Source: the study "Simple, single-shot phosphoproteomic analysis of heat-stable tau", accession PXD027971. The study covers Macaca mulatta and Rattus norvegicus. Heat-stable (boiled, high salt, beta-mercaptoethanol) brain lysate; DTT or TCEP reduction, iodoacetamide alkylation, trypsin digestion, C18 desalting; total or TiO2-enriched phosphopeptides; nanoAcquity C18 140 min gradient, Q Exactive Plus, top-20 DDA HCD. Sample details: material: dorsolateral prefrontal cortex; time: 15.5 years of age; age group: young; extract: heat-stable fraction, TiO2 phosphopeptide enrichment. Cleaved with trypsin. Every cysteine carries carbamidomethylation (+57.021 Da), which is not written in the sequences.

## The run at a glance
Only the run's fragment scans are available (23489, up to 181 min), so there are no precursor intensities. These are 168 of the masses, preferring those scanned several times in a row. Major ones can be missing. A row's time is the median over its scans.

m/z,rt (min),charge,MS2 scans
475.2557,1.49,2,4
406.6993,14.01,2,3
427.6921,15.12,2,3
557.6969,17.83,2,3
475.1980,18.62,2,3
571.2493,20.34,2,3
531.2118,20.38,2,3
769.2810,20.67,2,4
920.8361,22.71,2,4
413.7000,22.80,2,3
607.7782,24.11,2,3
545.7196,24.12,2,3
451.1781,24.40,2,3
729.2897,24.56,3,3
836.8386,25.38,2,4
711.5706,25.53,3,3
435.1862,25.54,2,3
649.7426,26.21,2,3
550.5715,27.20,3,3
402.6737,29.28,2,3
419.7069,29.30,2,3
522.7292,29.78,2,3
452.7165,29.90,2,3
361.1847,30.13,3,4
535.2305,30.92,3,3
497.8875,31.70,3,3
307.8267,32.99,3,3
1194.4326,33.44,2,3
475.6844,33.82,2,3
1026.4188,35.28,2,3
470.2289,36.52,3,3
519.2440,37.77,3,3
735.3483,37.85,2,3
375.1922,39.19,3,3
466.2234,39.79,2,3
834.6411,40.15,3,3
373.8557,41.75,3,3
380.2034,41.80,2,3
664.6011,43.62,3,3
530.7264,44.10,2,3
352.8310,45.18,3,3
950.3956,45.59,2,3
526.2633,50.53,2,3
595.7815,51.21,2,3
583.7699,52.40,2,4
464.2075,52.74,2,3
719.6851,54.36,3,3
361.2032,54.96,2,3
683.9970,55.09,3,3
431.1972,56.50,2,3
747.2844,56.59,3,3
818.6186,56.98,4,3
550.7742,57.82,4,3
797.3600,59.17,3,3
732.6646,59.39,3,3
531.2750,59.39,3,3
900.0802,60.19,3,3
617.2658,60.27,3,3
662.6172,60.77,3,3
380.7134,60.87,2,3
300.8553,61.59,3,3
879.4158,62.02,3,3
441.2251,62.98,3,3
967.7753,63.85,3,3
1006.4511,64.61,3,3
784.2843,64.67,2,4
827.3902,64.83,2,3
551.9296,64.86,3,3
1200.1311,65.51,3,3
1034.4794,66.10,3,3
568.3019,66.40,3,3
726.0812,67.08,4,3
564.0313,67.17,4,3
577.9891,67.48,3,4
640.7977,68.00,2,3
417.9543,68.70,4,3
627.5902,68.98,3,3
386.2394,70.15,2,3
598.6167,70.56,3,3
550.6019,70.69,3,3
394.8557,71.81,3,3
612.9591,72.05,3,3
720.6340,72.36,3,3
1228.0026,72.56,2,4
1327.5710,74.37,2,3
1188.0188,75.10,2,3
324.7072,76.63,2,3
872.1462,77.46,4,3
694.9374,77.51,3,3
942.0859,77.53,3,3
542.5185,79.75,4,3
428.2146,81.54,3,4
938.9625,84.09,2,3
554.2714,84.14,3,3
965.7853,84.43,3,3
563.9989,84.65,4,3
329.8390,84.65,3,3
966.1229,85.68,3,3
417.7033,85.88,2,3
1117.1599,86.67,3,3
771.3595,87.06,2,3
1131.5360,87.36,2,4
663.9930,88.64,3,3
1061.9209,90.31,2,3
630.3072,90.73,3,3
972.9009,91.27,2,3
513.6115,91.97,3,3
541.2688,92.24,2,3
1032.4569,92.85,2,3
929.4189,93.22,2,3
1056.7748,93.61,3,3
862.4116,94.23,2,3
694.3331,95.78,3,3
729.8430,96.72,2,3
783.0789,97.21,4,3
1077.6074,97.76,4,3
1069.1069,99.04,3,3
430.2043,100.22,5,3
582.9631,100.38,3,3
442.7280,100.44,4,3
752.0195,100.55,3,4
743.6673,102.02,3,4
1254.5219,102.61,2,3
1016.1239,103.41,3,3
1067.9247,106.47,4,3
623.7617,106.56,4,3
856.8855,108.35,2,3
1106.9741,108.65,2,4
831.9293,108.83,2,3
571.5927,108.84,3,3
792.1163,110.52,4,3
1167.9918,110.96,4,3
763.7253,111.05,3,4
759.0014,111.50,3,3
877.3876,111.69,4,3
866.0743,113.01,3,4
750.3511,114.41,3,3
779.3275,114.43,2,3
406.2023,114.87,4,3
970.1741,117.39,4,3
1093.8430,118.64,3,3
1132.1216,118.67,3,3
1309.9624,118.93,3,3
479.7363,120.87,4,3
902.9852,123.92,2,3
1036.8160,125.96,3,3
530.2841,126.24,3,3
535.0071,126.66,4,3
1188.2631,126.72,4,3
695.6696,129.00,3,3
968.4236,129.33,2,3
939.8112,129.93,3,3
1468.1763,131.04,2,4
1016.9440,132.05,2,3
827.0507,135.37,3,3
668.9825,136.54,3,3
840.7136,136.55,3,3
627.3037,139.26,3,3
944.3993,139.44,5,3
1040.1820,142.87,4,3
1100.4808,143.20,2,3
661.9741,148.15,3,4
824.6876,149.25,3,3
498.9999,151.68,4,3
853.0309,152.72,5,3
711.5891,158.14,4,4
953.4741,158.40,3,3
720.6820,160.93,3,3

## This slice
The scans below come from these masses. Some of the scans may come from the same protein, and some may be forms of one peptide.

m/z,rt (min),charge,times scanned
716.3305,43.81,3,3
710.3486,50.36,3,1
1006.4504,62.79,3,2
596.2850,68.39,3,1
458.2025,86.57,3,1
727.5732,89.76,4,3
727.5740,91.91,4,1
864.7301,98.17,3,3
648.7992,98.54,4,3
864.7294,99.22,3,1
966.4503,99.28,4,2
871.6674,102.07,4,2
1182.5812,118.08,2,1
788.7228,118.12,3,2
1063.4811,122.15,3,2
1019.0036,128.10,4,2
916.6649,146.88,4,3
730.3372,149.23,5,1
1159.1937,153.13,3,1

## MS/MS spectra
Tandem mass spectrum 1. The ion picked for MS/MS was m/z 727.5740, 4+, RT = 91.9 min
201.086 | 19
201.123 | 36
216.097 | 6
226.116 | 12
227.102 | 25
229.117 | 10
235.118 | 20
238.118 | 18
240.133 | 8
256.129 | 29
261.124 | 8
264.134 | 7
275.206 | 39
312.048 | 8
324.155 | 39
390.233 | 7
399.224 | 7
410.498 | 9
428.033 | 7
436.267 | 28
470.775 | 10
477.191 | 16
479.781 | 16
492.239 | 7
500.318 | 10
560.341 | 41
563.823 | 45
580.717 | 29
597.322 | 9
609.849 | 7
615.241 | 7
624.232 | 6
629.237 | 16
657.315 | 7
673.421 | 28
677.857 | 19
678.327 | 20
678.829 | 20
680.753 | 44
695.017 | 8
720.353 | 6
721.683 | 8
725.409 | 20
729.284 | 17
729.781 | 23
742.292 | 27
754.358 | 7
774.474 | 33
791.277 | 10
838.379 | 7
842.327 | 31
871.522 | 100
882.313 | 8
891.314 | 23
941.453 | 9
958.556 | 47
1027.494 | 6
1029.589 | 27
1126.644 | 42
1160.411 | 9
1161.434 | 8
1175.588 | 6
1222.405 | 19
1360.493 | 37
Fragment ions: y(2) = 275.206, y(3) = 390.233, y(5) = 560.341, y(6) = 673.421, y(7) = 774.474, y(8) = 871.522, y(8)²⁺ = 436.267, y(9) = 958.556, y(9)²⁺ = 479.781, y(10) = 1029.589, y(11) = 1126.644, y(11)²⁺ = 563.823, b(2) = 201.086, b(16)²⁺ = 891.314, y(9)-H2O²⁺ = 470.775, b(13)-H3PO4 = 1360.493, b(13)-H3PO4²⁺ = 680.753, b(14)-H3PO4²⁺ = 729.284, b(16)-H3PO4²⁺ = 842.327, b(16)-H2O²⁺ = 882.313, internal LD-CO = 201.123, internal EP = 227.102, internal LD = 229.117, internal PH = 235.118, internal PAS-H2O = 238.118, internal PAS = 256.129, internal PPE = 324.155, internal SPTI = 399.224, internal PTIGLD = 597.322, b(14)-H3PO4²⁺ isotope = 729.781
Sequences that fit:
- AEPHSEDDSHDAS[+79.9663]PPEPASPTIGLDKK | about even
- AEPHS[+79.9663]EDDSHDASPPEPASPTIGLDKK | less likely
- AEPHSEDDS[+79.9663]HDASPPEPASPTIGLDKK | less likely

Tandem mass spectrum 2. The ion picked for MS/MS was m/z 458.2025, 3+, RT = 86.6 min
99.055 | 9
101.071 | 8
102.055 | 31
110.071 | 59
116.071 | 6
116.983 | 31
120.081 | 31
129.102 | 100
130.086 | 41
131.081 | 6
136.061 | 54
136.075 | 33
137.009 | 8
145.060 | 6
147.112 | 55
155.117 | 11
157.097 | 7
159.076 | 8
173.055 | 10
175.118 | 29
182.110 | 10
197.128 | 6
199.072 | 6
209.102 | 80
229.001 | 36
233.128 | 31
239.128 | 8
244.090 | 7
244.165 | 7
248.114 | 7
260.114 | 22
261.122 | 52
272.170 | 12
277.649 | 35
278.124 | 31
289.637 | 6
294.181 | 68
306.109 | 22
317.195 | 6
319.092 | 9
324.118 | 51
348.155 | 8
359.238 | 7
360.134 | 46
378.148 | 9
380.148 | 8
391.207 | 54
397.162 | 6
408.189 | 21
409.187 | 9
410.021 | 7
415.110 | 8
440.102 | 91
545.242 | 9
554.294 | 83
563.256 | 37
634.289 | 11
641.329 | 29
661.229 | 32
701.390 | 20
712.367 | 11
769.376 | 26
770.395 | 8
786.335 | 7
Fragment ions: y(1) = 147.112, y(2) = 294.181, y(4) = 554.294, y(4)²⁺ = 277.649, y(5) = 641.329, y(6) = 712.367, y(7) = 769.376, b(2) = 209.102, b(6) = 661.229, y(1)-H2O = 129.102, y(1)-NH3 = 130.086, b(3)-H3PO4 = 278.124, b(4)-H3PO4 = 391.207, b(6)-H3PO4 = 563.256, b(7)-H3PO4 = 634.289, internal AS-CO = 131.081, internal DG-CO = 145.060, internal AS = 159.076, internal DG = 173.055, internal PY-CO = 233.128, internal DGA = 244.090, internal PY = 261.122, internal SPY = 348.155, internal PYF = 408.189, imm H = 110.071, imm F = 120.081, imm Y = 136.075
Sequences that fit:
- HAS[+79.9663]LDGASPYFK | almost certain

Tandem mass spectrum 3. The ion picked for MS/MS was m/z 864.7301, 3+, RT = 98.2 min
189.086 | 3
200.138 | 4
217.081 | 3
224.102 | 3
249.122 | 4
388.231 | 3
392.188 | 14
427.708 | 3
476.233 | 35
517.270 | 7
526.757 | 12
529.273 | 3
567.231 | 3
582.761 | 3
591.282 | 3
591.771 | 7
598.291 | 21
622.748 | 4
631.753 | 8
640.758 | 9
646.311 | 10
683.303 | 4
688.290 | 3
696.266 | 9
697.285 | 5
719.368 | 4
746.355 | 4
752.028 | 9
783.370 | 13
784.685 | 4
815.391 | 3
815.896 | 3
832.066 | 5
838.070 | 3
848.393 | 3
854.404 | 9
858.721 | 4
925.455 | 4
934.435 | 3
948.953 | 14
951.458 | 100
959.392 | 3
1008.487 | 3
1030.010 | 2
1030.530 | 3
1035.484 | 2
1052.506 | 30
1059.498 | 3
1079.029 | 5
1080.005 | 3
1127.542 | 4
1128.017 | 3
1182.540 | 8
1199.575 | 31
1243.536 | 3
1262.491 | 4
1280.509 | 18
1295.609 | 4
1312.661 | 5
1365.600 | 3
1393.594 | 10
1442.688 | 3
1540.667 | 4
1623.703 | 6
Fragment ions: y(3) = 388.231, y(4) = 517.270, y(5) = 646.311, y(6) = 783.370, y(6)²⁺ = 392.188, y(7) = 854.404, y(7)²⁺ = 427.708, y(8) = 951.458, y(8)²⁺ = 476.233, y(9) = 1052.506, y(9)²⁺ = 526.757, y(10) = 1199.575, y(11) = 1312.661, y(17)²⁺ = 948.953, b(2) = 189.086, b(5) = 529.273, b(6) = 696.266, b(12) = 1280.509, b(12)²⁺ = 640.758, b(13) = 1393.594, b(14) = 1540.667, y(8)-NH3 = 934.435, y(9)-NH3 = 1035.484, y(10)-H2O²⁺ = 591.282, b(6)-H3PO4 = 598.291, b(9)-H2O = 959.392, b(11)-H2O²⁺ = 567.231, b(12)-H3PO4 = 1182.540, b(12)-H2O = 1262.491, b(12)-H3PO4²⁺ = 591.771, b(12)-H2O²⁺ = 631.753, b(13)-H3PO4 = 1295.609, b(13)-H2O²⁺ = 688.290, b(14)-H3PO4 = 1442.688, b(15)-H2O = 1623.703, a(13) = 1365.600, parent-H3PO4³⁺ = 832.066, parent-H2O³⁺ = 858.721, internal SE = 217.081, internal FT = 249.122
Sequences that fit:
- TSSPRS[+79.9663]PPSSSEIFTPAHEENVR | highly likely
- TSS[+79.9663]PRSPPSSSEIFTPAHEENVR | less likely

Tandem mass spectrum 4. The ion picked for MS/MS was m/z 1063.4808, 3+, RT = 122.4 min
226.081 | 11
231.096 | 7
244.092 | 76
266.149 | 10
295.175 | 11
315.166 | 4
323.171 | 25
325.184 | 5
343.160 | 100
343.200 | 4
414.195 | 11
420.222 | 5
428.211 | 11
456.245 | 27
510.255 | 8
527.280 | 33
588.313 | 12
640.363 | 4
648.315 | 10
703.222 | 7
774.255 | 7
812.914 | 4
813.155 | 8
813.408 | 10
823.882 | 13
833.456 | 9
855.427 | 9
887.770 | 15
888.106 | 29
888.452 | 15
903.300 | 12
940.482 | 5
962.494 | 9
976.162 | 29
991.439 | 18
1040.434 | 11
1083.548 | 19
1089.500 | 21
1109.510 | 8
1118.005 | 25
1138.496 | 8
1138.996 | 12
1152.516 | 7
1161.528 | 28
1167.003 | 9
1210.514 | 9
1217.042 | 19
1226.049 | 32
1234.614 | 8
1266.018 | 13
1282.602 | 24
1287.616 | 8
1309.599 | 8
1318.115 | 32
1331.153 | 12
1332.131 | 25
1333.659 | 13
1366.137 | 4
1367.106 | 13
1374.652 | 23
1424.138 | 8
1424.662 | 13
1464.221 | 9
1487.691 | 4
Fragment ions: y(8) = 833.456, y(9) = 962.494, y(12) = 1333.659, y(18)²⁺ = 1040.434, y(20)²⁺ = 1138.496, y(21)²⁺ = 1167.003, y(22)²⁺ = 1210.514, y(25)²⁺ = 1367.106, b(2) = 244.092, b(3) = 343.160, b(4) = 456.245, b(5) = 527.280, b(6) = 640.363, y(15)-H3PO4²⁺ = 823.882, y(18)-H3PO4²⁺ = 991.439, y(20)-H3PO4²⁺ = 1089.500, y(21)-H3PO4²⁺ = 1118.005, y(22)-H3PO4²⁺ = 1161.528, y(23)-H3PO4²⁺ = 1226.049, y(23)-H2O²⁺ = 1266.018, y(24)-H3PO4²⁺ = 1282.602, y(25)-H3PO4²⁺ = 1318.115, y(26)-H3PO4²⁺ = 1374.652, b(2)-H2O = 226.081, b(5)-NH3 = 510.255, a(3) = 315.166, y(20)²⁺ isotope = 1138.996
Sequences that fit:
- NEVIAIESGPVGYDS[+79.9663]EDELEESRGTLGSR | highly likely

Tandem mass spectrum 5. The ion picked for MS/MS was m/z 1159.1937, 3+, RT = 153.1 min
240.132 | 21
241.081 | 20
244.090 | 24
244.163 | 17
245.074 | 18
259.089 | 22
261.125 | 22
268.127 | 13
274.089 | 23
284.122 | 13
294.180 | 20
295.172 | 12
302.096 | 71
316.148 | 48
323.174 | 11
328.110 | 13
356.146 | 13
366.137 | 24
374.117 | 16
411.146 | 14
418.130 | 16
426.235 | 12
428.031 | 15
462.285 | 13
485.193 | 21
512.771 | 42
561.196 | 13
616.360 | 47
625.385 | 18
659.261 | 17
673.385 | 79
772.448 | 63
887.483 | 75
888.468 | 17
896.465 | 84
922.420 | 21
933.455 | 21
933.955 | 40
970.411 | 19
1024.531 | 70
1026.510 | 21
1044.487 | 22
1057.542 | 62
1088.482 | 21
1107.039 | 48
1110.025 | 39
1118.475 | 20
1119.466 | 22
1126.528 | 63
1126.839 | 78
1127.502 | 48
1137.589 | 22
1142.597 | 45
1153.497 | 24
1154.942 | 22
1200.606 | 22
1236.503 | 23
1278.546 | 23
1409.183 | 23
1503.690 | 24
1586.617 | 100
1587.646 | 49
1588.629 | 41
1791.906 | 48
Fragment ions: y(4) = 462.285, y(6) = 616.360, y(7) = 673.385, y(8) = 772.448, y(9) = 887.483, y(10) = 1024.531, y(10)²⁺ = 512.771, y(17) = 1791.906, y(17)²⁺ = 896.465, b(3) = 302.096, b(6) = 561.196, y(20)-H3PO4²⁺ = 1057.542, y(22)-H3PO4²⁺ = 1142.597, y(27)-H3PO4²⁺ = 1409.183, b(16)-H3PO4 = 1586.617, parent-H3PO4³⁺ = 1126.528, parent-NH3³⁺ = 1153.497, internal DAG = 244.090, internal ED = 245.074
Sequences that fit:
- GEDAGMSSEDDGLPRS[+79.9663]PPEMSLLHDVGPGTTIK | highly likely

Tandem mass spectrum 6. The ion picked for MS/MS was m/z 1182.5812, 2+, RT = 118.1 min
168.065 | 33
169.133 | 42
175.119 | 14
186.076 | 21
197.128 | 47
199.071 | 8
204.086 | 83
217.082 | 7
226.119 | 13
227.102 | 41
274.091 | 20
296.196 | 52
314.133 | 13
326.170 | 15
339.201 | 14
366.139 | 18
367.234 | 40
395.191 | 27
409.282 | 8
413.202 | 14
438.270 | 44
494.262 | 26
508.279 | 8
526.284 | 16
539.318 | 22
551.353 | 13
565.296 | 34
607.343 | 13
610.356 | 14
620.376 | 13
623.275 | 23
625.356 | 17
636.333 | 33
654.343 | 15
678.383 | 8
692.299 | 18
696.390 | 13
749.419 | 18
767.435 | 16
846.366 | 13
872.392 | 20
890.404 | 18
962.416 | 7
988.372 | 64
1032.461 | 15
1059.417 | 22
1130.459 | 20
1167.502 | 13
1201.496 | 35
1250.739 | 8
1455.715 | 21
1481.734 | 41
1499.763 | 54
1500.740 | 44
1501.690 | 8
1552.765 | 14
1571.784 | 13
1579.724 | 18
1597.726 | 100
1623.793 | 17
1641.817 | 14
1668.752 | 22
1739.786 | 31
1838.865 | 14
Fragment ions: y(6) = 623.275, y(9) = 988.372, y(10) = 1059.417, y(11) = 1130.459, y(12) = 1201.496, y(16) = 1597.726, y(17) = 1668.752, y(18) = 1739.786, y(19) = 1838.865, b(5) = 526.284, b(6) = 625.356, b(7) = 696.390, b(8) = 767.435, y(7)-H3PO4 = 692.299, y(9)-H3PO4 = 890.404, y(11)-H3PO4 = 1032.461, y(16)-H3PO4 = 1499.763, y(16)-H2O = 1579.724, y(18)-H3PO4 = 1641.817, b(5)-H2O = 508.279, b(6)-H2O = 607.343, b(7)-H2O = 678.383, b(8)-H2O = 749.419, internal PVV = 296.196, internal SEP = 314.133, internal EPV = 326.170, internal VAAP = 339.201, internal PVVA = 367.234, internal SEPV = 413.202, internal PVVAA = 438.270, internal PSLVAA = 539.318
Sequences that fit:
- LSEPVVAAPSLVAAAPTS[+79.9663]PDHSPA | highly likely

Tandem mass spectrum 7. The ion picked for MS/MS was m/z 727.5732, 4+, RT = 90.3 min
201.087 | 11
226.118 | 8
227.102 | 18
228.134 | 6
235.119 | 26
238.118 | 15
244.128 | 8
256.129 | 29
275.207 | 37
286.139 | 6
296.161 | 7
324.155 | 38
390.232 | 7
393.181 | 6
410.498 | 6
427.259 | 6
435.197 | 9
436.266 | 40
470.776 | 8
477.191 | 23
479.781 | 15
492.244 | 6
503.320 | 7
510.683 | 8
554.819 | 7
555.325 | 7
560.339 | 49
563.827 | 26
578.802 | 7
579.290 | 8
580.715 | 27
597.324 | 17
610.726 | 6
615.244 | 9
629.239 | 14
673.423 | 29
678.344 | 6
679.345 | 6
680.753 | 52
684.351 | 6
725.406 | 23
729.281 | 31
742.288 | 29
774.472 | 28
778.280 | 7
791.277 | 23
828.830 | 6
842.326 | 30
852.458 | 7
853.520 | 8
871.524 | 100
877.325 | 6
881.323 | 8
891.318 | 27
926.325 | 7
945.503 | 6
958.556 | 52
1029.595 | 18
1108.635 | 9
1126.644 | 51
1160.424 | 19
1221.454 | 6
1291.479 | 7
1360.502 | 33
Fragment ions: y(2) = 275.207, y(3) = 390.232, y(4) = 503.320, y(5) = 560.339, y(6) = 673.423, y(7) = 774.472, y(8) = 871.524, y(8)²⁺ = 436.266, y(9) = 958.556, y(9)²⁺ = 479.781, y(10) = 1029.595, y(11) = 1126.644, y(11)²⁺ = 563.827, y(14)²⁺ = 725.406, b(2) = 201.087, b(4) = 435.197, b(8) = 881.323, b(11)²⁺ = 610.726, b(12) = 1291.479, b(16)²⁺ = 891.318, y(8)-H2O = 853.520, y(8)-H2O²⁺ = 427.259, y(9)-H2O²⁺ = 470.776, y(11)-H2O = 1108.635, y(11)-H2O²⁺ = 554.819, b(13)-H3PO4 = 1360.502, b(13)-H3PO4²⁺ = 680.753, b(14)-H3PO4²⁺ = 729.281, b(16)-H3PO4²⁺ = 842.326, internal EP = 227.102, internal PH = 235.119, internal PAS-H2O = 238.118, internal DK = 244.128, internal PAS = 256.129, internal SPT = 286.139, internal PPE = 324.155, internal PPEPA = 492.244, internal PTIGLD = 597.324, y(11)-H2O²⁺ isotope = 555.325
Sequences that fit:
- AEPHSEDDSHDAS[+79.9663]PPEPASPTIGLDKK | almost certain

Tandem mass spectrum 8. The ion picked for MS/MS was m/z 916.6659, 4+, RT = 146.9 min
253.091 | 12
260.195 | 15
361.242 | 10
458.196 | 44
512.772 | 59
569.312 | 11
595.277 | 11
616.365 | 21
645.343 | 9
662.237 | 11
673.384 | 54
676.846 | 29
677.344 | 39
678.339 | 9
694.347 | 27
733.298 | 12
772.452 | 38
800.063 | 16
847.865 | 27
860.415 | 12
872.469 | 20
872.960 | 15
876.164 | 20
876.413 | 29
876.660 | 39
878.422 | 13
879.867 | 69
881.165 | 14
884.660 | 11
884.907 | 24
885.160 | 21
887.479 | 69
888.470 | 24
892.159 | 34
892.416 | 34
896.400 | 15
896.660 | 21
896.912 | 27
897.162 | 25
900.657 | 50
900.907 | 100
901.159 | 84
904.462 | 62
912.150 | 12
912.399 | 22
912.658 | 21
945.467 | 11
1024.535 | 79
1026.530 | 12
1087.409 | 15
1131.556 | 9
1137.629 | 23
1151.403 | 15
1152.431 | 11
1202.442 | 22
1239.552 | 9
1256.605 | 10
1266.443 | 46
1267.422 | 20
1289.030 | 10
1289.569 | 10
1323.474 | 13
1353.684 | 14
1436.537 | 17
Compared with scan 5, the neutral mass is about 188.08 Da heavier. The peaks in common include that scan's y(6), y(7), y(8), y(9), y(10) and y(10)²⁺.
Fragment ions: y(2) = 260.195, y(3) = 361.242, y(6) = 616.365, y(7) = 673.384, y(8) = 772.452, y(9) = 887.479, y(10) = 1024.535, y(10)²⁺ = 512.772, y(11) = 1137.629, y(11)²⁺ = 569.312, y(17)²⁺ = 904.462, y(22)³⁺ = 800.063, b(4) = 458.196, b(7) = 733.298, b(12) = 1266.443, b(13) = 1323.474, b(13)²⁺ = 662.237, b(14) = 1436.537, b(12)-CH4SO = 1202.442, b(17)-H3PO4²⁺ = 879.867, parent-H3PO4⁴⁺ = 892.159, parent-CH4SO⁴⁺ = 900.657, parent-H2O⁴⁺ = 912.150, parent-NH3⁴⁺ = 912.399, internal HD = 253.091, parent-H3PO4⁴⁺ isotope = 892.416, parent-CH4SO⁴⁺ isotope = 900.907, parent-CH4SO⁴⁺ 2nd isotope = 901.159, parent-NH3⁴⁺ isotope = 912.658
Sequences that fit:
- RGEDAGM[+15.9949]SSEDDGLPRS[+79.9663]PPEM[+15.9949]SLLHDVGPGTTIK | highly likely

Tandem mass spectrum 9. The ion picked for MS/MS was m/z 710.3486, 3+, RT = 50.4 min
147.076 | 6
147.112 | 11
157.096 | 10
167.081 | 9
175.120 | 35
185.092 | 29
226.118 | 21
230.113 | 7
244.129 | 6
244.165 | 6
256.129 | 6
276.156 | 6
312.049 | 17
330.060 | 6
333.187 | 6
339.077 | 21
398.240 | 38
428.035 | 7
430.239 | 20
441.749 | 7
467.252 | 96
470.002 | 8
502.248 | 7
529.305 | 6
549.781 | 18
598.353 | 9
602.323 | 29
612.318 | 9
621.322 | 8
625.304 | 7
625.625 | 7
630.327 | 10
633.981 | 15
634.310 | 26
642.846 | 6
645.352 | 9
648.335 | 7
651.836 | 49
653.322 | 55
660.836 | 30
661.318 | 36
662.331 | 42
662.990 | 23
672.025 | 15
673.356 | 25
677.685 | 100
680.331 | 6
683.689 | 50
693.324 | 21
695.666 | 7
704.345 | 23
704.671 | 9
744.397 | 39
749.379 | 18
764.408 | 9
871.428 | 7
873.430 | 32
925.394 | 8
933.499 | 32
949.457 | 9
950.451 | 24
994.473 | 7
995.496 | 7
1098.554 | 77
Fragment ions: y(1) = 175.120, y(3) = 333.187, y(4) = 430.239, y(6) = 602.323, y(7) = 673.356, y(8) = 744.397, y(9) = 873.430, y(11) = 1098.554, y(11)²⁺ = 549.781, y(18)²⁺ = 950.451, y(19)³⁺ = 662.990, b(3) = 230.113, b(13)²⁺ = 693.324, y(13)-H3PO4²⁺ = 662.331, b(10)-H3PO4 = 933.499, b(10)-H3PO4²⁺ = 467.252, parent-H3PO4³⁺ = 677.685, parent-H2O³⁺ = 704.345, parent-NH3³⁺ = 704.671, internal SP-CO = 157.096, internal SP-H2O = 167.081, internal SP = 185.092, internal PQ = 226.118, internal AAT = 244.129, internal ASP = 256.129
Sequences that fit:
- AASPAGPRRS[+79.9663]PQEAAATPGTR | almost certain

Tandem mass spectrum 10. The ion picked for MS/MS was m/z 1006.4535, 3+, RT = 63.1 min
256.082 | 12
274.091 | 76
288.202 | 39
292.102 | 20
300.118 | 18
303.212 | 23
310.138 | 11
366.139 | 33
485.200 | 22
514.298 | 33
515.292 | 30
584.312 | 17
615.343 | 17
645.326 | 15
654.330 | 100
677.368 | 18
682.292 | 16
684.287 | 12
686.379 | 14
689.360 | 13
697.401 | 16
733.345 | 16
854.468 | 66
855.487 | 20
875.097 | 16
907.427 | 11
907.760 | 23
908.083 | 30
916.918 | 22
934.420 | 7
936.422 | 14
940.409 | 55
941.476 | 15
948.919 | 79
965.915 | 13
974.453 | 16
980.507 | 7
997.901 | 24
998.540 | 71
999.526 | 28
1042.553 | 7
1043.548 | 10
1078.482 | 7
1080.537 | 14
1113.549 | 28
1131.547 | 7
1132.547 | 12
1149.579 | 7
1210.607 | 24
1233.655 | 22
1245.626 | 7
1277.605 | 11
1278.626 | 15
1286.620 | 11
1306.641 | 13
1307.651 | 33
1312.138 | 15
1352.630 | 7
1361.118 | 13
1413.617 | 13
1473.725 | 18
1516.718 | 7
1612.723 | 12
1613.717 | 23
Fragment ions: y(2) = 288.202, y(4) = 514.298, y(5) = 615.343, y(6) = 686.379, y(8) = 854.468, y(11) = 1113.549, y(12) = 1210.607, y(13) = 1307.651, y(13)²⁺ = 654.330, b(7) = 684.287, y(10)-H2O = 980.507, y(13)-H2O²⁺ = 645.326, y(15)-H3PO4 = 1473.725, b(16)-H3PO4 = 1612.723, b(28)-NH3²⁺ = 1413.617, internal PSD = 300.118, internal PPD = 310.138, internal PSDNA = 485.200
Sequences that fit:
- AQPSDNAPAKGNKS[+79.9663]PS[+79.9663]PPDGSPAATPEIR | highly likely

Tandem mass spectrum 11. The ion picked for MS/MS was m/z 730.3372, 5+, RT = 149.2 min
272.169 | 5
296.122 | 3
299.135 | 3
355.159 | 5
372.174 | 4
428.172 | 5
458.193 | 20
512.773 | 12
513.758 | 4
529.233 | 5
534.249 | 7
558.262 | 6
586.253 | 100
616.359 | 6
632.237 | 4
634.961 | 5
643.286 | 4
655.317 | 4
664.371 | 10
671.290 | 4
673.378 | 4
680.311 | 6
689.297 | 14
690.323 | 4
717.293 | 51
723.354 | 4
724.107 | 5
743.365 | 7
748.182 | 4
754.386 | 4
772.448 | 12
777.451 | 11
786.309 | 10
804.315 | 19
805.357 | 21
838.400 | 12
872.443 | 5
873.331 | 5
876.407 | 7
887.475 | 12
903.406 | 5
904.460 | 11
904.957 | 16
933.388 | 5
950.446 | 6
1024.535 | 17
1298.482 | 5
Relative to scan 8, this peptide measures about 15.98 Da lighter. Recurring here: that scan's b(4), y(6), y(7), y(8), y(9), y(10), y(10)²⁺ and y(17)²⁺.
Fragment ions: y(6) = 616.359, y(7) = 673.378, y(8) = 772.448, y(9) = 887.475, y(10) = 1024.535, y(10)²⁺ = 512.773, y(17)²⁺ = 904.460, y(20)³⁺ = 743.365, y(23)³⁺ = 838.400, b(4) = 458.193, b(5) = 529.233, b(6) = 586.253, b(7) = 717.293, b(8) = 804.315, b(8)-H2O = 786.309, a(6) = 558.262, a(7) = 689.297, y(17)²⁺ isotope = 904.957
Sequences that fit:
- RGEDAGMSSEDDGLPRS[+79.9663]PPEM[+15.9949]SLLHDVGPGTTIK | more likely than not
- RGEDAGMSS[+79.9663]EDDGLPRSPPEM[+15.9949]SLLHDVGPGTTIK | less likely
- RGEDAGMS[+79.9663]SEDDGLPRSPPEM[+15.9949]SLLHDVGPGTTIK | less likely

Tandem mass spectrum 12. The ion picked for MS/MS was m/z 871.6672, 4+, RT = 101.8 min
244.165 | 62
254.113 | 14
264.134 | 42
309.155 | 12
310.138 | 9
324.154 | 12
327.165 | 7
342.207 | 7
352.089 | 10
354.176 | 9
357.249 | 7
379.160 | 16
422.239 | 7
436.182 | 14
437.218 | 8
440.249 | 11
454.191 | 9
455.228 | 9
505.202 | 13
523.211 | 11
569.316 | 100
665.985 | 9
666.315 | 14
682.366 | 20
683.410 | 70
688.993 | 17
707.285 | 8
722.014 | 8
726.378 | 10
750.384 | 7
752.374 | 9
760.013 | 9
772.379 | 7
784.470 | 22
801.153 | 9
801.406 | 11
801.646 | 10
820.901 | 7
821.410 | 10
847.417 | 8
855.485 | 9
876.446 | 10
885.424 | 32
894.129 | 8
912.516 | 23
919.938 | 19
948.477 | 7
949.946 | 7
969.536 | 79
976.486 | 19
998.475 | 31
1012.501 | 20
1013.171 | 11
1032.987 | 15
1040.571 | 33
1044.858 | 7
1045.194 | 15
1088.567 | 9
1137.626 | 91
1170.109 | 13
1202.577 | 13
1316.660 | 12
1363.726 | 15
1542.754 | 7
Fragment ions: y(2) = 244.165, y(3) = 357.249, y(7) = 683.410, y(7)²⁺ = 342.207, y(9) = 855.485, y(10) = 912.516, y(11) = 969.536, y(12) = 1040.571, y(13) = 1137.626, y(13)²⁺ = 569.316, y(15) = 1363.726, y(15)²⁺ = 682.366, y(23)²⁺ = 1170.109, y(31)³⁺ = 1012.501, y(32)³⁺ = 1044.858, b(3) = 352.089, b(3)-H3PO4 = 254.113, b(16)-H3PO4 = 1542.754, b(17)-H3PO4²⁺ = 821.410, internal PPD = 310.138, internal PEP = 324.154, internal SPAA = 327.165, internal PAGGA = 354.176, internal PGATL = 440.249, internal PPDGS = 454.191, internal PAGGAT = 455.228, y(32)³⁺ isotope = 1045.194
Sequences that fit:
- S[+79.9663]PSPPDGSPAATPEIRVN[+0.9840]HEPEPAGGATPGATLPK | about even
- S[+79.9663]PSPPDGSPAATPEIRVNHEPEPAGGATPGATLPK via the M+1 peak | less likely
- SPS[+79.9663]PPDGSPAATPEIRVNHEPEPAGGATPGATLPK via the M+1 peak | less likely

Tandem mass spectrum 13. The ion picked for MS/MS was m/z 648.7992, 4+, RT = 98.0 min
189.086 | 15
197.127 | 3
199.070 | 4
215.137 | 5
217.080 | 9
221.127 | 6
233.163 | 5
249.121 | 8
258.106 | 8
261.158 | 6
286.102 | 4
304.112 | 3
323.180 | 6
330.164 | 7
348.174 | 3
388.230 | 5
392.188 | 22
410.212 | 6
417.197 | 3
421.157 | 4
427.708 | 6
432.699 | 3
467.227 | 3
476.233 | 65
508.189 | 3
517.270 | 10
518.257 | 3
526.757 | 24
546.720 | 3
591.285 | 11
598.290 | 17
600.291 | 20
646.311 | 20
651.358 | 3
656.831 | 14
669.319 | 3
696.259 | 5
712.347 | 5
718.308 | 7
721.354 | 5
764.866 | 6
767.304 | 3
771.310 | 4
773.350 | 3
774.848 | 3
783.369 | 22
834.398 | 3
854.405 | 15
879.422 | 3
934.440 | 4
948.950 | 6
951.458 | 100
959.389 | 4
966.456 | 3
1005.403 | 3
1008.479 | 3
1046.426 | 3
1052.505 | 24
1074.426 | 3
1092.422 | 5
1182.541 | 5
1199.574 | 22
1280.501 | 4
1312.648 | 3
Same neutral mass as scan 3, in a different charge state and at about the same time. A modification may sit on another residue here, which would move the fragments between the two sites. Shared peaks include scan 3's y(7)²⁺, y(8), y(8)²⁺, y(9), y(9)²⁺, y(10), y(11) and y(17)²⁺.
Fragment ions: y(3) = 388.230, y(4) = 517.270, y(5) = 646.311, y(6) = 783.369, y(6)²⁺ = 392.188, y(7) = 854.405, y(7)²⁺ = 427.708, y(8) = 951.458, y(8)²⁺ = 476.233, y(9) = 1052.505, y(9)²⁺ = 526.757, y(10) = 1199.574, y(10)²⁺ = 600.291, y(11) = 1312.648, y(11)²⁺ = 656.831, y(12)²⁺ = 721.354, y(13)²⁺ = 764.866, y(17)²⁺ = 948.950, b(2) = 189.086, b(12) = 1280.501, y(8)-H2O²⁺ = 467.227, y(10)-H2O²⁺ = 591.285, y(12)-H2O²⁺ = 712.347, b(3)-H3PO4 = 258.106, b(6)-H3PO4 = 598.290, b(7)-H3PO4²⁺ = 348.174, b(9)-H3PO4 = 879.422, b(9)-H2O = 959.389, b(10)-H3PO4 = 966.456, b(10)-H2O = 1046.426, b(12)-H3PO4 = 1182.541, internal SE-H2O = 199.070, internal SE = 217.080, internal FT-CO = 221.127, internal IF-CO = 233.163, internal FT = 249.121, internal IF = 261.158, internal SSE-H2O = 286.102, internal SSE = 304.112, internal SEI = 330.164, internal SSEI = 417.197, internal S[+79.9663]PR = 421.157, internal SS[+79.9663]PR = 508.189
Sequences that fit:
- TSS[+79.9663]PRSPPSSSEIFTPAHEENVR | more likely than not
- TSSPRS[+79.9663]PPSSSEIFTPAHEENVR | less likely

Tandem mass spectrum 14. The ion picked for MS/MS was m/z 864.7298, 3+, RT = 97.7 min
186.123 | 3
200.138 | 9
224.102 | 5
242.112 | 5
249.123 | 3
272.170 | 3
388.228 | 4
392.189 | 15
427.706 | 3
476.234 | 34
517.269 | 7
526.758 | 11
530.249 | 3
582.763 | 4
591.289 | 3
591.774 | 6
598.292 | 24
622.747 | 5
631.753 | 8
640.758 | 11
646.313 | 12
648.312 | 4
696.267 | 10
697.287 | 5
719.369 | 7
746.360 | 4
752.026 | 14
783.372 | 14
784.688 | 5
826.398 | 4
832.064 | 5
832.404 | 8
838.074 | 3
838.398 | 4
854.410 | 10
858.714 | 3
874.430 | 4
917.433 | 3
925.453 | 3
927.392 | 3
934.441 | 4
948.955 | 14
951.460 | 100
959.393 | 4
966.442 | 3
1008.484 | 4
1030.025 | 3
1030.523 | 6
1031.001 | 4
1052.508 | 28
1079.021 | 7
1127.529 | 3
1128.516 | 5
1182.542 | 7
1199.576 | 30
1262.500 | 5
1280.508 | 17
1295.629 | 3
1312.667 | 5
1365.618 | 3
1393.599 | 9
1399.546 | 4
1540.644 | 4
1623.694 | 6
The same precursor as scan 3. The peaks in common include that scan's y(7)²⁺, y(8), y(8)²⁺, y(9), y(9)²⁺, y(10), y(11) and y(17)²⁺.
Fragment ions: y(3) = 388.228, y(4) = 517.269, y(5) = 646.313, y(6) = 783.372, y(6)²⁺ = 392.189, y(7) = 854.410, y(7)²⁺ = 427.706, y(8) = 951.460, y(8)²⁺ = 476.234, y(9) = 1052.508, y(9)²⁺ = 526.758, y(10) = 1199.576, y(11) = 1312.667, y(17)²⁺ = 948.955, b(6) = 696.267, b(12) = 1280.508, b(12)²⁺ = 640.758, b(13) = 1393.599, y(8)-NH3 = 934.441, y(10)-H2O²⁺ = 591.289, b(6)-H3PO4 = 598.292, b(9)-H2O = 959.393, b(12)-H3PO4 = 1182.542, b(12)-H2O = 1262.500, b(12)-H3PO4²⁺ = 591.774, b(12)-H2O²⁺ = 631.753, b(13)-H3PO4²⁺ = 648.312, b(15)-H2O = 1623.694, parent-H3PO4³⁺ = 832.064, parent-H2O³⁺ = 858.714, internal FT = 249.123, parent-H3PO4³⁺ isotope = 832.404
Sequences that fit:
- TSSPRS[+79.9663]PPSSSEIFTPAHEENVR | about even
- TSS[+79.9663]PRSPPSSSEIFTPAHEENVR | less likely
- TS[+79.9663]SPRSPPSSSEIFTPAHEENVR | less likely

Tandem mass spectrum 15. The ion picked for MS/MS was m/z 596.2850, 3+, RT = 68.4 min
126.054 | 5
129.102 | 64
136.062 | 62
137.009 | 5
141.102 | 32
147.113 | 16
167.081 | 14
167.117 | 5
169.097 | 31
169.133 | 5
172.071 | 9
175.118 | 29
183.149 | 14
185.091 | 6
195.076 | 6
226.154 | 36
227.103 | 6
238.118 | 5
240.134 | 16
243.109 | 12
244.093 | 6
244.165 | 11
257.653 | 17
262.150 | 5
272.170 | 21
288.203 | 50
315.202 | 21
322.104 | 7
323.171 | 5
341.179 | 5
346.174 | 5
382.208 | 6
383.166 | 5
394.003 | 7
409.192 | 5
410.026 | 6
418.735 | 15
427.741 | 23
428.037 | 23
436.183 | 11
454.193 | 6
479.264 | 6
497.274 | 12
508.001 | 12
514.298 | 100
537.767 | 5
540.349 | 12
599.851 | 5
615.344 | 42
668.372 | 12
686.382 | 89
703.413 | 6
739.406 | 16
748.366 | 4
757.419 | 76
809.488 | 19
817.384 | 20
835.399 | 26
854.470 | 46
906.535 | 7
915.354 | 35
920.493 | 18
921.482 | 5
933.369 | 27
Against scan 10, this peptide measures about 1230.51 Da lighter. Recurring here: scan 10's y(2), y(4), y(5), y(6) and y(8).
Fragment ions: y(1) = 175.118, y(2) = 288.203, y(4) = 514.298, y(4)²⁺ = 257.653, y(5) = 615.344, y(6) = 686.382, y(7) = 757.419, y(8) = 854.470, y(8)²⁺ = 427.741, b(9) = 933.369, y(4)-NH3 = 497.274, y(6)-H2O = 668.372, y(7)-H2O = 739.406, y(8)-H2O²⁺ = 418.735, b(4)-H3PO4 = 382.208, b(5)-H3PO4 = 479.264, b(5)-H3PO4²⁺ = 240.134, b(7)-H3PO4²⁺ = 346.174, b(8)-H3PO4 = 748.366, b(9)-H3PO4 = 835.399, b(9)-H2O = 915.354, b(12)-H3PO4²⁺ = 537.767, internal PA-CO = 141.102, internal SP-H2O = 167.081, internal PA = 169.097, internal SP = 185.091, internal PE = 227.103, internal PAAT = 341.179, internal PPDGS = 454.193
Sequences that fit:
- KSPS[+79.9663]PPDGSPAATPEIR | more likely than not
- KS[+79.9663]PSPPDGSPAATPEIR | less likely

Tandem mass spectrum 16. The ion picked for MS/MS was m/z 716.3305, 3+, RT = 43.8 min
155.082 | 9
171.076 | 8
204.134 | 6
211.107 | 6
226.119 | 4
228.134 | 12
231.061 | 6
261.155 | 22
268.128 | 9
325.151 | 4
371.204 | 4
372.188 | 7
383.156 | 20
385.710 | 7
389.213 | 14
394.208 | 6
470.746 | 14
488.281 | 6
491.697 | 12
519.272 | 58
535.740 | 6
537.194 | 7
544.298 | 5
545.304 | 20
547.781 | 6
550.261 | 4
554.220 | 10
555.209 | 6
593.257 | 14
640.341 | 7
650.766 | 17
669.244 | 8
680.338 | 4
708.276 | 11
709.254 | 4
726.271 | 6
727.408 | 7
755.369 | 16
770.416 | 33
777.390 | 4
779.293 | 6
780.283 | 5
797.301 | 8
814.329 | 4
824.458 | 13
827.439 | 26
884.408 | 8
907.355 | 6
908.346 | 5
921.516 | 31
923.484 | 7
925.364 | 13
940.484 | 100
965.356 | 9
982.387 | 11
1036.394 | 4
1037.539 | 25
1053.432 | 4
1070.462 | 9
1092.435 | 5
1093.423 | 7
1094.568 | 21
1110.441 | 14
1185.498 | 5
Fragment ions: y(9) = 1094.568, y(9)²⁺ = 547.781, b(4)²⁺ = 268.128, b(7) = 925.364, b(8) = 982.387, b(8)²⁺ = 491.697, b(9) = 1053.432, y(6)-H2O²⁺ = 372.188, b(7)-H2O = 907.355, b(7)-NH3 = 908.346, b(8)-NH3 = 965.356, b(9)-NH3 = 1036.394
Sequences that fit:
- AFRCETCGASFVRDDSLR | less likely
Further peaks fit a co-eluting peptide: KREPEDEGEDDD (2+, m/z 717.29): b(5) = 640.341, b(6) = 755.369, b(7) = 884.408, b(10) = 1185.498

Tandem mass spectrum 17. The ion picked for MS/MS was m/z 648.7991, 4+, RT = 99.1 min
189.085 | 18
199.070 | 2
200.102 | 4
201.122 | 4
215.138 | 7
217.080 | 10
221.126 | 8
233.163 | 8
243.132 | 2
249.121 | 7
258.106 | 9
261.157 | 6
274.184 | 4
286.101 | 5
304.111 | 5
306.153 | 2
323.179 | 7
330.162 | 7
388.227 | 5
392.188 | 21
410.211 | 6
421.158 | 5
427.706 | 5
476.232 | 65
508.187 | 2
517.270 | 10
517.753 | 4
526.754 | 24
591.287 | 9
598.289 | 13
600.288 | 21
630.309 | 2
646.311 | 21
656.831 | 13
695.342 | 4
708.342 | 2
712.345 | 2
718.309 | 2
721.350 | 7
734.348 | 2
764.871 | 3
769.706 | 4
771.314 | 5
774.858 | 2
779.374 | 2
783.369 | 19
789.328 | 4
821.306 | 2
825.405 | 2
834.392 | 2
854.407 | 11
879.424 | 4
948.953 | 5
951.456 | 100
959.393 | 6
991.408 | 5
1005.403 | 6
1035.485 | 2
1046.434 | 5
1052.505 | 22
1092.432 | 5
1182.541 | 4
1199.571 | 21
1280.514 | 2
Same neutral mass as scan 3, in a different charge state. A modification may sit on another residue here, which would move the fragments between the two sites. The peaks in common include scan 3's y(7), y(7)²⁺, y(8), y(8)²⁺, y(9), y(9)²⁺, y(10) and y(17)²⁺.
Fragment ions: y(2) = 274.184, y(3) = 388.227, y(4) = 517.270, y(5) = 646.311, y(6) = 783.369, y(6)²⁺ = 392.188, y(7) = 854.407, y(7)²⁺ = 427.706, y(8) = 951.456, y(8)²⁺ = 476.232, y(9) = 1052.505, y(9)²⁺ = 526.754, y(10) = 1199.571, y(10)²⁺ = 600.288, y(11)²⁺ = 656.831, y(12)²⁺ = 721.350, y(13)²⁺ = 764.871, y(17)²⁺ = 948.953, b(2) = 189.085, b(12) = 1280.514, y(9)-NH3 = 1035.485, y(9)-H2O²⁺ = 517.753, y(10)-H2O²⁺ = 591.287, y(12)-H2O²⁺ = 712.345, b(3)-H3PO4 = 258.106, b(6)-H3PO4 = 598.289, b(7)-H3PO4 = 695.342, b(9)-H3PO4 = 879.424, b(9)-H2O = 959.393, b(12)-H3PO4 = 1182.541, internal SE-H2O = 199.070, internal EI-CO = 215.138, internal SE = 217.080, internal FT-CO = 221.126, internal IF-CO = 233.163, internal EI = 243.132, internal FT = 249.121, internal IF = 261.157, internal SSE-H2O = 286.101, internal SSE = 304.111, internal PAH = 306.153, internal SEI = 330.162, internal S[+79.9663]PR = 421.158, internal SS[+79.9663]PR = 508.187
Sequences that fit:
- TSS[+79.9663]PRSPPSSSEIFTPAHEENVR | more likely than not
- TSSPRS[+79.9663]PPSSSEIFTPAHEENVR | less likely

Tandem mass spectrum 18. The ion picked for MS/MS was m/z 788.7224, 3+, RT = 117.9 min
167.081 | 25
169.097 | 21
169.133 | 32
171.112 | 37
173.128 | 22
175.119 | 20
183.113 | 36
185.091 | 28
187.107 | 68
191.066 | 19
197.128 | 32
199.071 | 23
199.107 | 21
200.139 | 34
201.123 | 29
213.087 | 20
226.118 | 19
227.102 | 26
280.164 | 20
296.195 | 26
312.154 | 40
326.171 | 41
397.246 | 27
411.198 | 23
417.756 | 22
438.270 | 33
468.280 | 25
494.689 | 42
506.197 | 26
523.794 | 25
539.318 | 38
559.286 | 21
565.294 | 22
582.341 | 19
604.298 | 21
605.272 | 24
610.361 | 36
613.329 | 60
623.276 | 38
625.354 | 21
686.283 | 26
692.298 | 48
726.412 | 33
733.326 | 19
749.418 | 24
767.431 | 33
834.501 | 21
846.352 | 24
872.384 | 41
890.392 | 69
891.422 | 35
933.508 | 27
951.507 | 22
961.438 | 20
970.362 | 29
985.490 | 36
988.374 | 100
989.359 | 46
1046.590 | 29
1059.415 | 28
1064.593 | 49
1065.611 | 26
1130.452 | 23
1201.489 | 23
The same neutral mass as scan 6, at another charge and at about the same time. Recurring here: scan 6's b(6), b(8), y(6), y(9), y(10), y(11) and y(12).
Fragment ions: y(2) = 187.107, y(4) = 411.198, y(6) = 623.276, y(9) = 988.374, y(9)²⁺ = 494.689, y(10) = 1059.415, y(11) = 1130.452, y(12) = 1201.489, b(2) = 201.123, b(6) = 625.354, b(8) = 767.431, b(10) = 951.507, b(11) = 1064.593, y(2)-H2O = 169.097, y(6)-H2O = 605.272, y(7)-H3PO4 = 692.298, y(9)-H3PO4 = 890.392, y(9)-H2O = 970.362, y(10)-H3PO4 = 961.438, b(2)-H2O = 183.113, b(3)-H2O = 312.154, b(8)-H2O = 749.418, b(10)-H2O = 933.508, b(11)-H2O = 1046.590, a(2) = 173.128, internal PS-H2O = 167.081, internal PV-CO = 169.133, internal VA = 171.112, internal PS = 185.091, internal PV = 197.128, internal PT = 199.107, internal PD = 213.087, internal EP = 227.102, internal PVV = 296.195, internal EPV = 326.171, internal PSLV = 397.246, internal PVVAA = 438.270, internal PSLVA = 468.280, internal PSLVAA = 539.318
Sequences that fit:
- LSEPVVAAPSLVAAAPTS[+79.9663]PDHSPA | almost certain

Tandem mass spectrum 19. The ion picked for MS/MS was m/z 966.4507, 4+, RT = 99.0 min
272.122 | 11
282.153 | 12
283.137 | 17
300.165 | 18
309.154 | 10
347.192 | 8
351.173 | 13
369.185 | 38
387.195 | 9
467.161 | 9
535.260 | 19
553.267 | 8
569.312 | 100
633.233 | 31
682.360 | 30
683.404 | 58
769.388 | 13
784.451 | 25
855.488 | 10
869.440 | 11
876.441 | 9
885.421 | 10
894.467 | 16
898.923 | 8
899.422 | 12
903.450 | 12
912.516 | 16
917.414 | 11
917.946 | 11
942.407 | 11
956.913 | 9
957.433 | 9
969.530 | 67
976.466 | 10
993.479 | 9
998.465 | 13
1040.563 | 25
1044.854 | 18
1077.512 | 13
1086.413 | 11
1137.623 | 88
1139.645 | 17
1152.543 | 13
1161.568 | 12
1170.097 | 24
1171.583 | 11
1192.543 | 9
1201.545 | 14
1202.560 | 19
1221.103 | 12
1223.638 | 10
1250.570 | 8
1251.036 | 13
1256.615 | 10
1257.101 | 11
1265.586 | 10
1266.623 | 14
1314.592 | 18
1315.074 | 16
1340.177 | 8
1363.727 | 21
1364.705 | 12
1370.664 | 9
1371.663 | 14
Fragment ions: y(7) = 683.404, y(8) = 784.451, y(9) = 855.488, y(10) = 912.516, y(11) = 969.530, y(12) = 1040.563, y(13) = 1137.623, y(13)²⁺ = 569.312, y(15)²⁺ = 682.360, b(3) = 300.165, b(4) = 467.161, b(3)-H2O = 282.153, b(3)-NH3 = 283.137, b(4)-H3PO4 = 369.185, b(6)-H3PO4 = 553.267, b(6)-H2O = 633.233, b(11)-H3PO4 = 1086.413, internal VNH = 351.173
Sequences that fit:
- GNKS[+79.9663]PSPPDGS[+79.9663]PAATPEIRVNHEPEPAGGATPGATLPK via the M+1 peak | less likely
- GNKSPS[+79.9663]PPDGS[+79.9663]PAATPEIRVNHEPEPAGGATPGATLPK via the M+1 peak | less likely
- GNKSPSPPDGS[+79.9663]PAAT[+79.9663]PEIRVN[+0.9840]HEPEPAGGATPGATLPK | less likely
- GNKS[+79.9663]PS[+79.9663]PPDGSPAATPEIRVNHEPEPAGGATPGATLPK via the M+1 peak | less likely

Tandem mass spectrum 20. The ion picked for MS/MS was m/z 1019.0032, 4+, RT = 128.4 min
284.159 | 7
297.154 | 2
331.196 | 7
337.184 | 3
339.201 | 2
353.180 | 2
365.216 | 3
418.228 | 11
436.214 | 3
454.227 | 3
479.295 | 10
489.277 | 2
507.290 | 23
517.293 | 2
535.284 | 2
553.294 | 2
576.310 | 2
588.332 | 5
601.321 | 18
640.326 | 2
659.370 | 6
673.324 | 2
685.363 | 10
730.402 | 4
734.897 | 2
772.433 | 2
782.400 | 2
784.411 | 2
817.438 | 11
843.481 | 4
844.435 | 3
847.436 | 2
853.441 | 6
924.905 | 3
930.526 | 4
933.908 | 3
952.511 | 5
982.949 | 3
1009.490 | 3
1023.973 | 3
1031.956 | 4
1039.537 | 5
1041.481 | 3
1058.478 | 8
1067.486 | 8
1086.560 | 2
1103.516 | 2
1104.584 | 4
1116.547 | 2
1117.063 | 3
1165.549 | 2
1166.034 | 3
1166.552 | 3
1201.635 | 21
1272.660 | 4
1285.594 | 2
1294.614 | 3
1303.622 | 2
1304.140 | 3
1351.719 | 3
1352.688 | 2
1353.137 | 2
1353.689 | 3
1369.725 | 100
Fragment ions: -
Sequences that fit: no confident match

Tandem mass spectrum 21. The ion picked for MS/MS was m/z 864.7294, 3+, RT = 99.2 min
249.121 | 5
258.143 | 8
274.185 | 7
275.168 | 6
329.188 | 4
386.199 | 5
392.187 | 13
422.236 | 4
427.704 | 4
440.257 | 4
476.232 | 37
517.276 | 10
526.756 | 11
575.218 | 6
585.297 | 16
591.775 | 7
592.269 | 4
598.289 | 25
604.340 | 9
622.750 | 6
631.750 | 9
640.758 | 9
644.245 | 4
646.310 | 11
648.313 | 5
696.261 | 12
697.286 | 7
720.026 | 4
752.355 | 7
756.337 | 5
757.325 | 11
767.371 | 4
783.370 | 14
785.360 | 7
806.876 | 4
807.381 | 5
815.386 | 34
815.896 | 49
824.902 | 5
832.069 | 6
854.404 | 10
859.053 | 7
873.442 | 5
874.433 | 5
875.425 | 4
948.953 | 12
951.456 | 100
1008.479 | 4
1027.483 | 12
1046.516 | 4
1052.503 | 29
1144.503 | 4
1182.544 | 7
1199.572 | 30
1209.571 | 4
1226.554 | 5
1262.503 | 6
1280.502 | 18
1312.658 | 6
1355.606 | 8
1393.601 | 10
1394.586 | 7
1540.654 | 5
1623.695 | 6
Fragment ions: y(2) = 274.185, y(5) = 646.310, y(6) = 783.370, y(6)²⁺ = 392.187, y(7) = 854.404, y(7)²⁺ = 427.704, y(8) = 951.456, y(8)²⁺ = 476.232, y(9) = 1052.503, y(9)²⁺ = 526.756, y(10) = 1199.572, y(11) = 1312.658, y(17)²⁺ = 948.953, b(6) = 696.261, b(12) = 1280.502, b(12)²⁺ = 640.758, b(13) = 1393.601, b(14) = 1540.654, b(6)-H3PO4 = 598.289, b(12)-H2O = 1262.503, b(12)-H3PO4²⁺ = 591.775, b(12)-H2O²⁺ = 631.750, b(13)-H3PO4²⁺ = 648.313, b(15)-H2O = 1623.695, parent-H3PO4³⁺ = 832.069, parent-NH3³⁺ = 859.053, internal FT = 249.121
Sequences that fit:
- TSSPRS[+79.9663]PPSSSEIFTPAHEENVR | about even
- TSS[+79.9663]PRSPPSSSEIFTPAHEENVR | less likely
- TS[+79.9663]SPRSPPSSSEIFTPAHEENVR | less likely

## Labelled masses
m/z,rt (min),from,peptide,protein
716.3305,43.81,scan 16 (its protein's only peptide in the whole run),AFRCETCGASFVRDDSLR (only a guess),"C2H2-type domain-containing protein (G7N4I5), if the peptide is right (rests on one peptide)"
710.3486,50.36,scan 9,AASPAGPRRS[+79.9663]PQEAAATPGTR,CRACDL
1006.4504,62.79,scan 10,AQPSDNAPAKGNKS[+79.9663]PS[+79.9663]PPDGSPAATPEIR,Myc box-dependent-interacting protein 1 (G7NB43)
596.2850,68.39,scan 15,KSPS[+79.9663]PPDGSPAATPEIR (site uncertain),Myc box-dependent-interacting protein 1 (G7NB43)
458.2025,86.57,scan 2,HAS[+79.9663]LDGASPYFK,CBARP
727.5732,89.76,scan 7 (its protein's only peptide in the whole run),AEPHSEDDSHDAS[+79.9663]PPEPASPTIGLDKK,SAMD14 (rests on one peptide)
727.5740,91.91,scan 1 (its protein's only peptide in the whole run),AEPHSEDDSHDAS[+79.9663]PPEPASPTIGLDKK (site uncertain),SAMD14 (rests on one peptide)
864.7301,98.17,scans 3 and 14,TSSPRS[+79.9663]PPSSSEIFTPAHEENVR (site uncertain),Protein FAM195B (G7NHA3)
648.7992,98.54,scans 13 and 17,TSS[+79.9663]PRSPPSSSEIFTPAHEENVR (site uncertain),Protein FAM195B (G7NHA3)
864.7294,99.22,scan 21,TSSPRS[+79.9663]PPSSSEIFTPAHEENVR (site uncertain),Protein FAM195B (G7NHA3)
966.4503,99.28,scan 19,GNKS[+79.9663]PSPPDGS[+79.9663]PAATPEIRVNHEPEPAGGATPGATLPK via the M+1 peak (only a guess),"Myc box-dependent-interacting protein 1 (G7NB43), if the peptide is right"
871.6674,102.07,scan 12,S[+79.9663]PSPPDGSPAATPEIRVN[+0.9840]HEPEPAGGATPGATLPK (modification uncertain),Myc box-dependent-interacting protein 1 (G7NB43)
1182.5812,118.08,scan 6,LSEPVVAAPSLVAAAPTS[+79.9663]PDHSPA,CBARP
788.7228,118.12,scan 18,LSEPVVAAPSLVAAAPTS[+79.9663]PDHSPA,CBARP
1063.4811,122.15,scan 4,NEVIAIESGPVGYDS[+79.9663]EDELEESRGTLGSR,CRACDL
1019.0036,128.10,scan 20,unlabelled,-
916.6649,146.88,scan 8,RGEDAGM[+15.9949]SSEDDGLPRS[+79.9663]PPEM[+15.9949]SLLHDVGPGTTIK,CRACDL
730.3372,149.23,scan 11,RGEDAGMSSEDDGLPRS[+79.9663]PPEM[+15.9949]SLLHDVGPGTTIK (site uncertain),CRACDL
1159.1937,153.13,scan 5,GEDAGMSSEDDGLPRS[+79.9663]PPEMSLLHDVGPGTTIK,CRACDL

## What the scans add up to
- Scans 2, 6 and 18: 2 peptides of CACN subunit beta associated regulatory protein (CBARP, A0A1D5QX20). These scans cover residues 347-358 and 729-752 of its 752 residues.
- Scans 4, 5, 8, 9 and 11: 4 peptides of CRACD like (CRACDL, A0A1D5Q703). These scans cover residues 89-117, 175-208 and 743-763 of its 1055 residues.
- Scans 10, 12 and 15: 3 peptides of Myc box-dependent-interacting protein 1 (EGK_05768, G7NB43). These scans cover residues 283-330 of its 593 residues. Scan 19 may belong here too.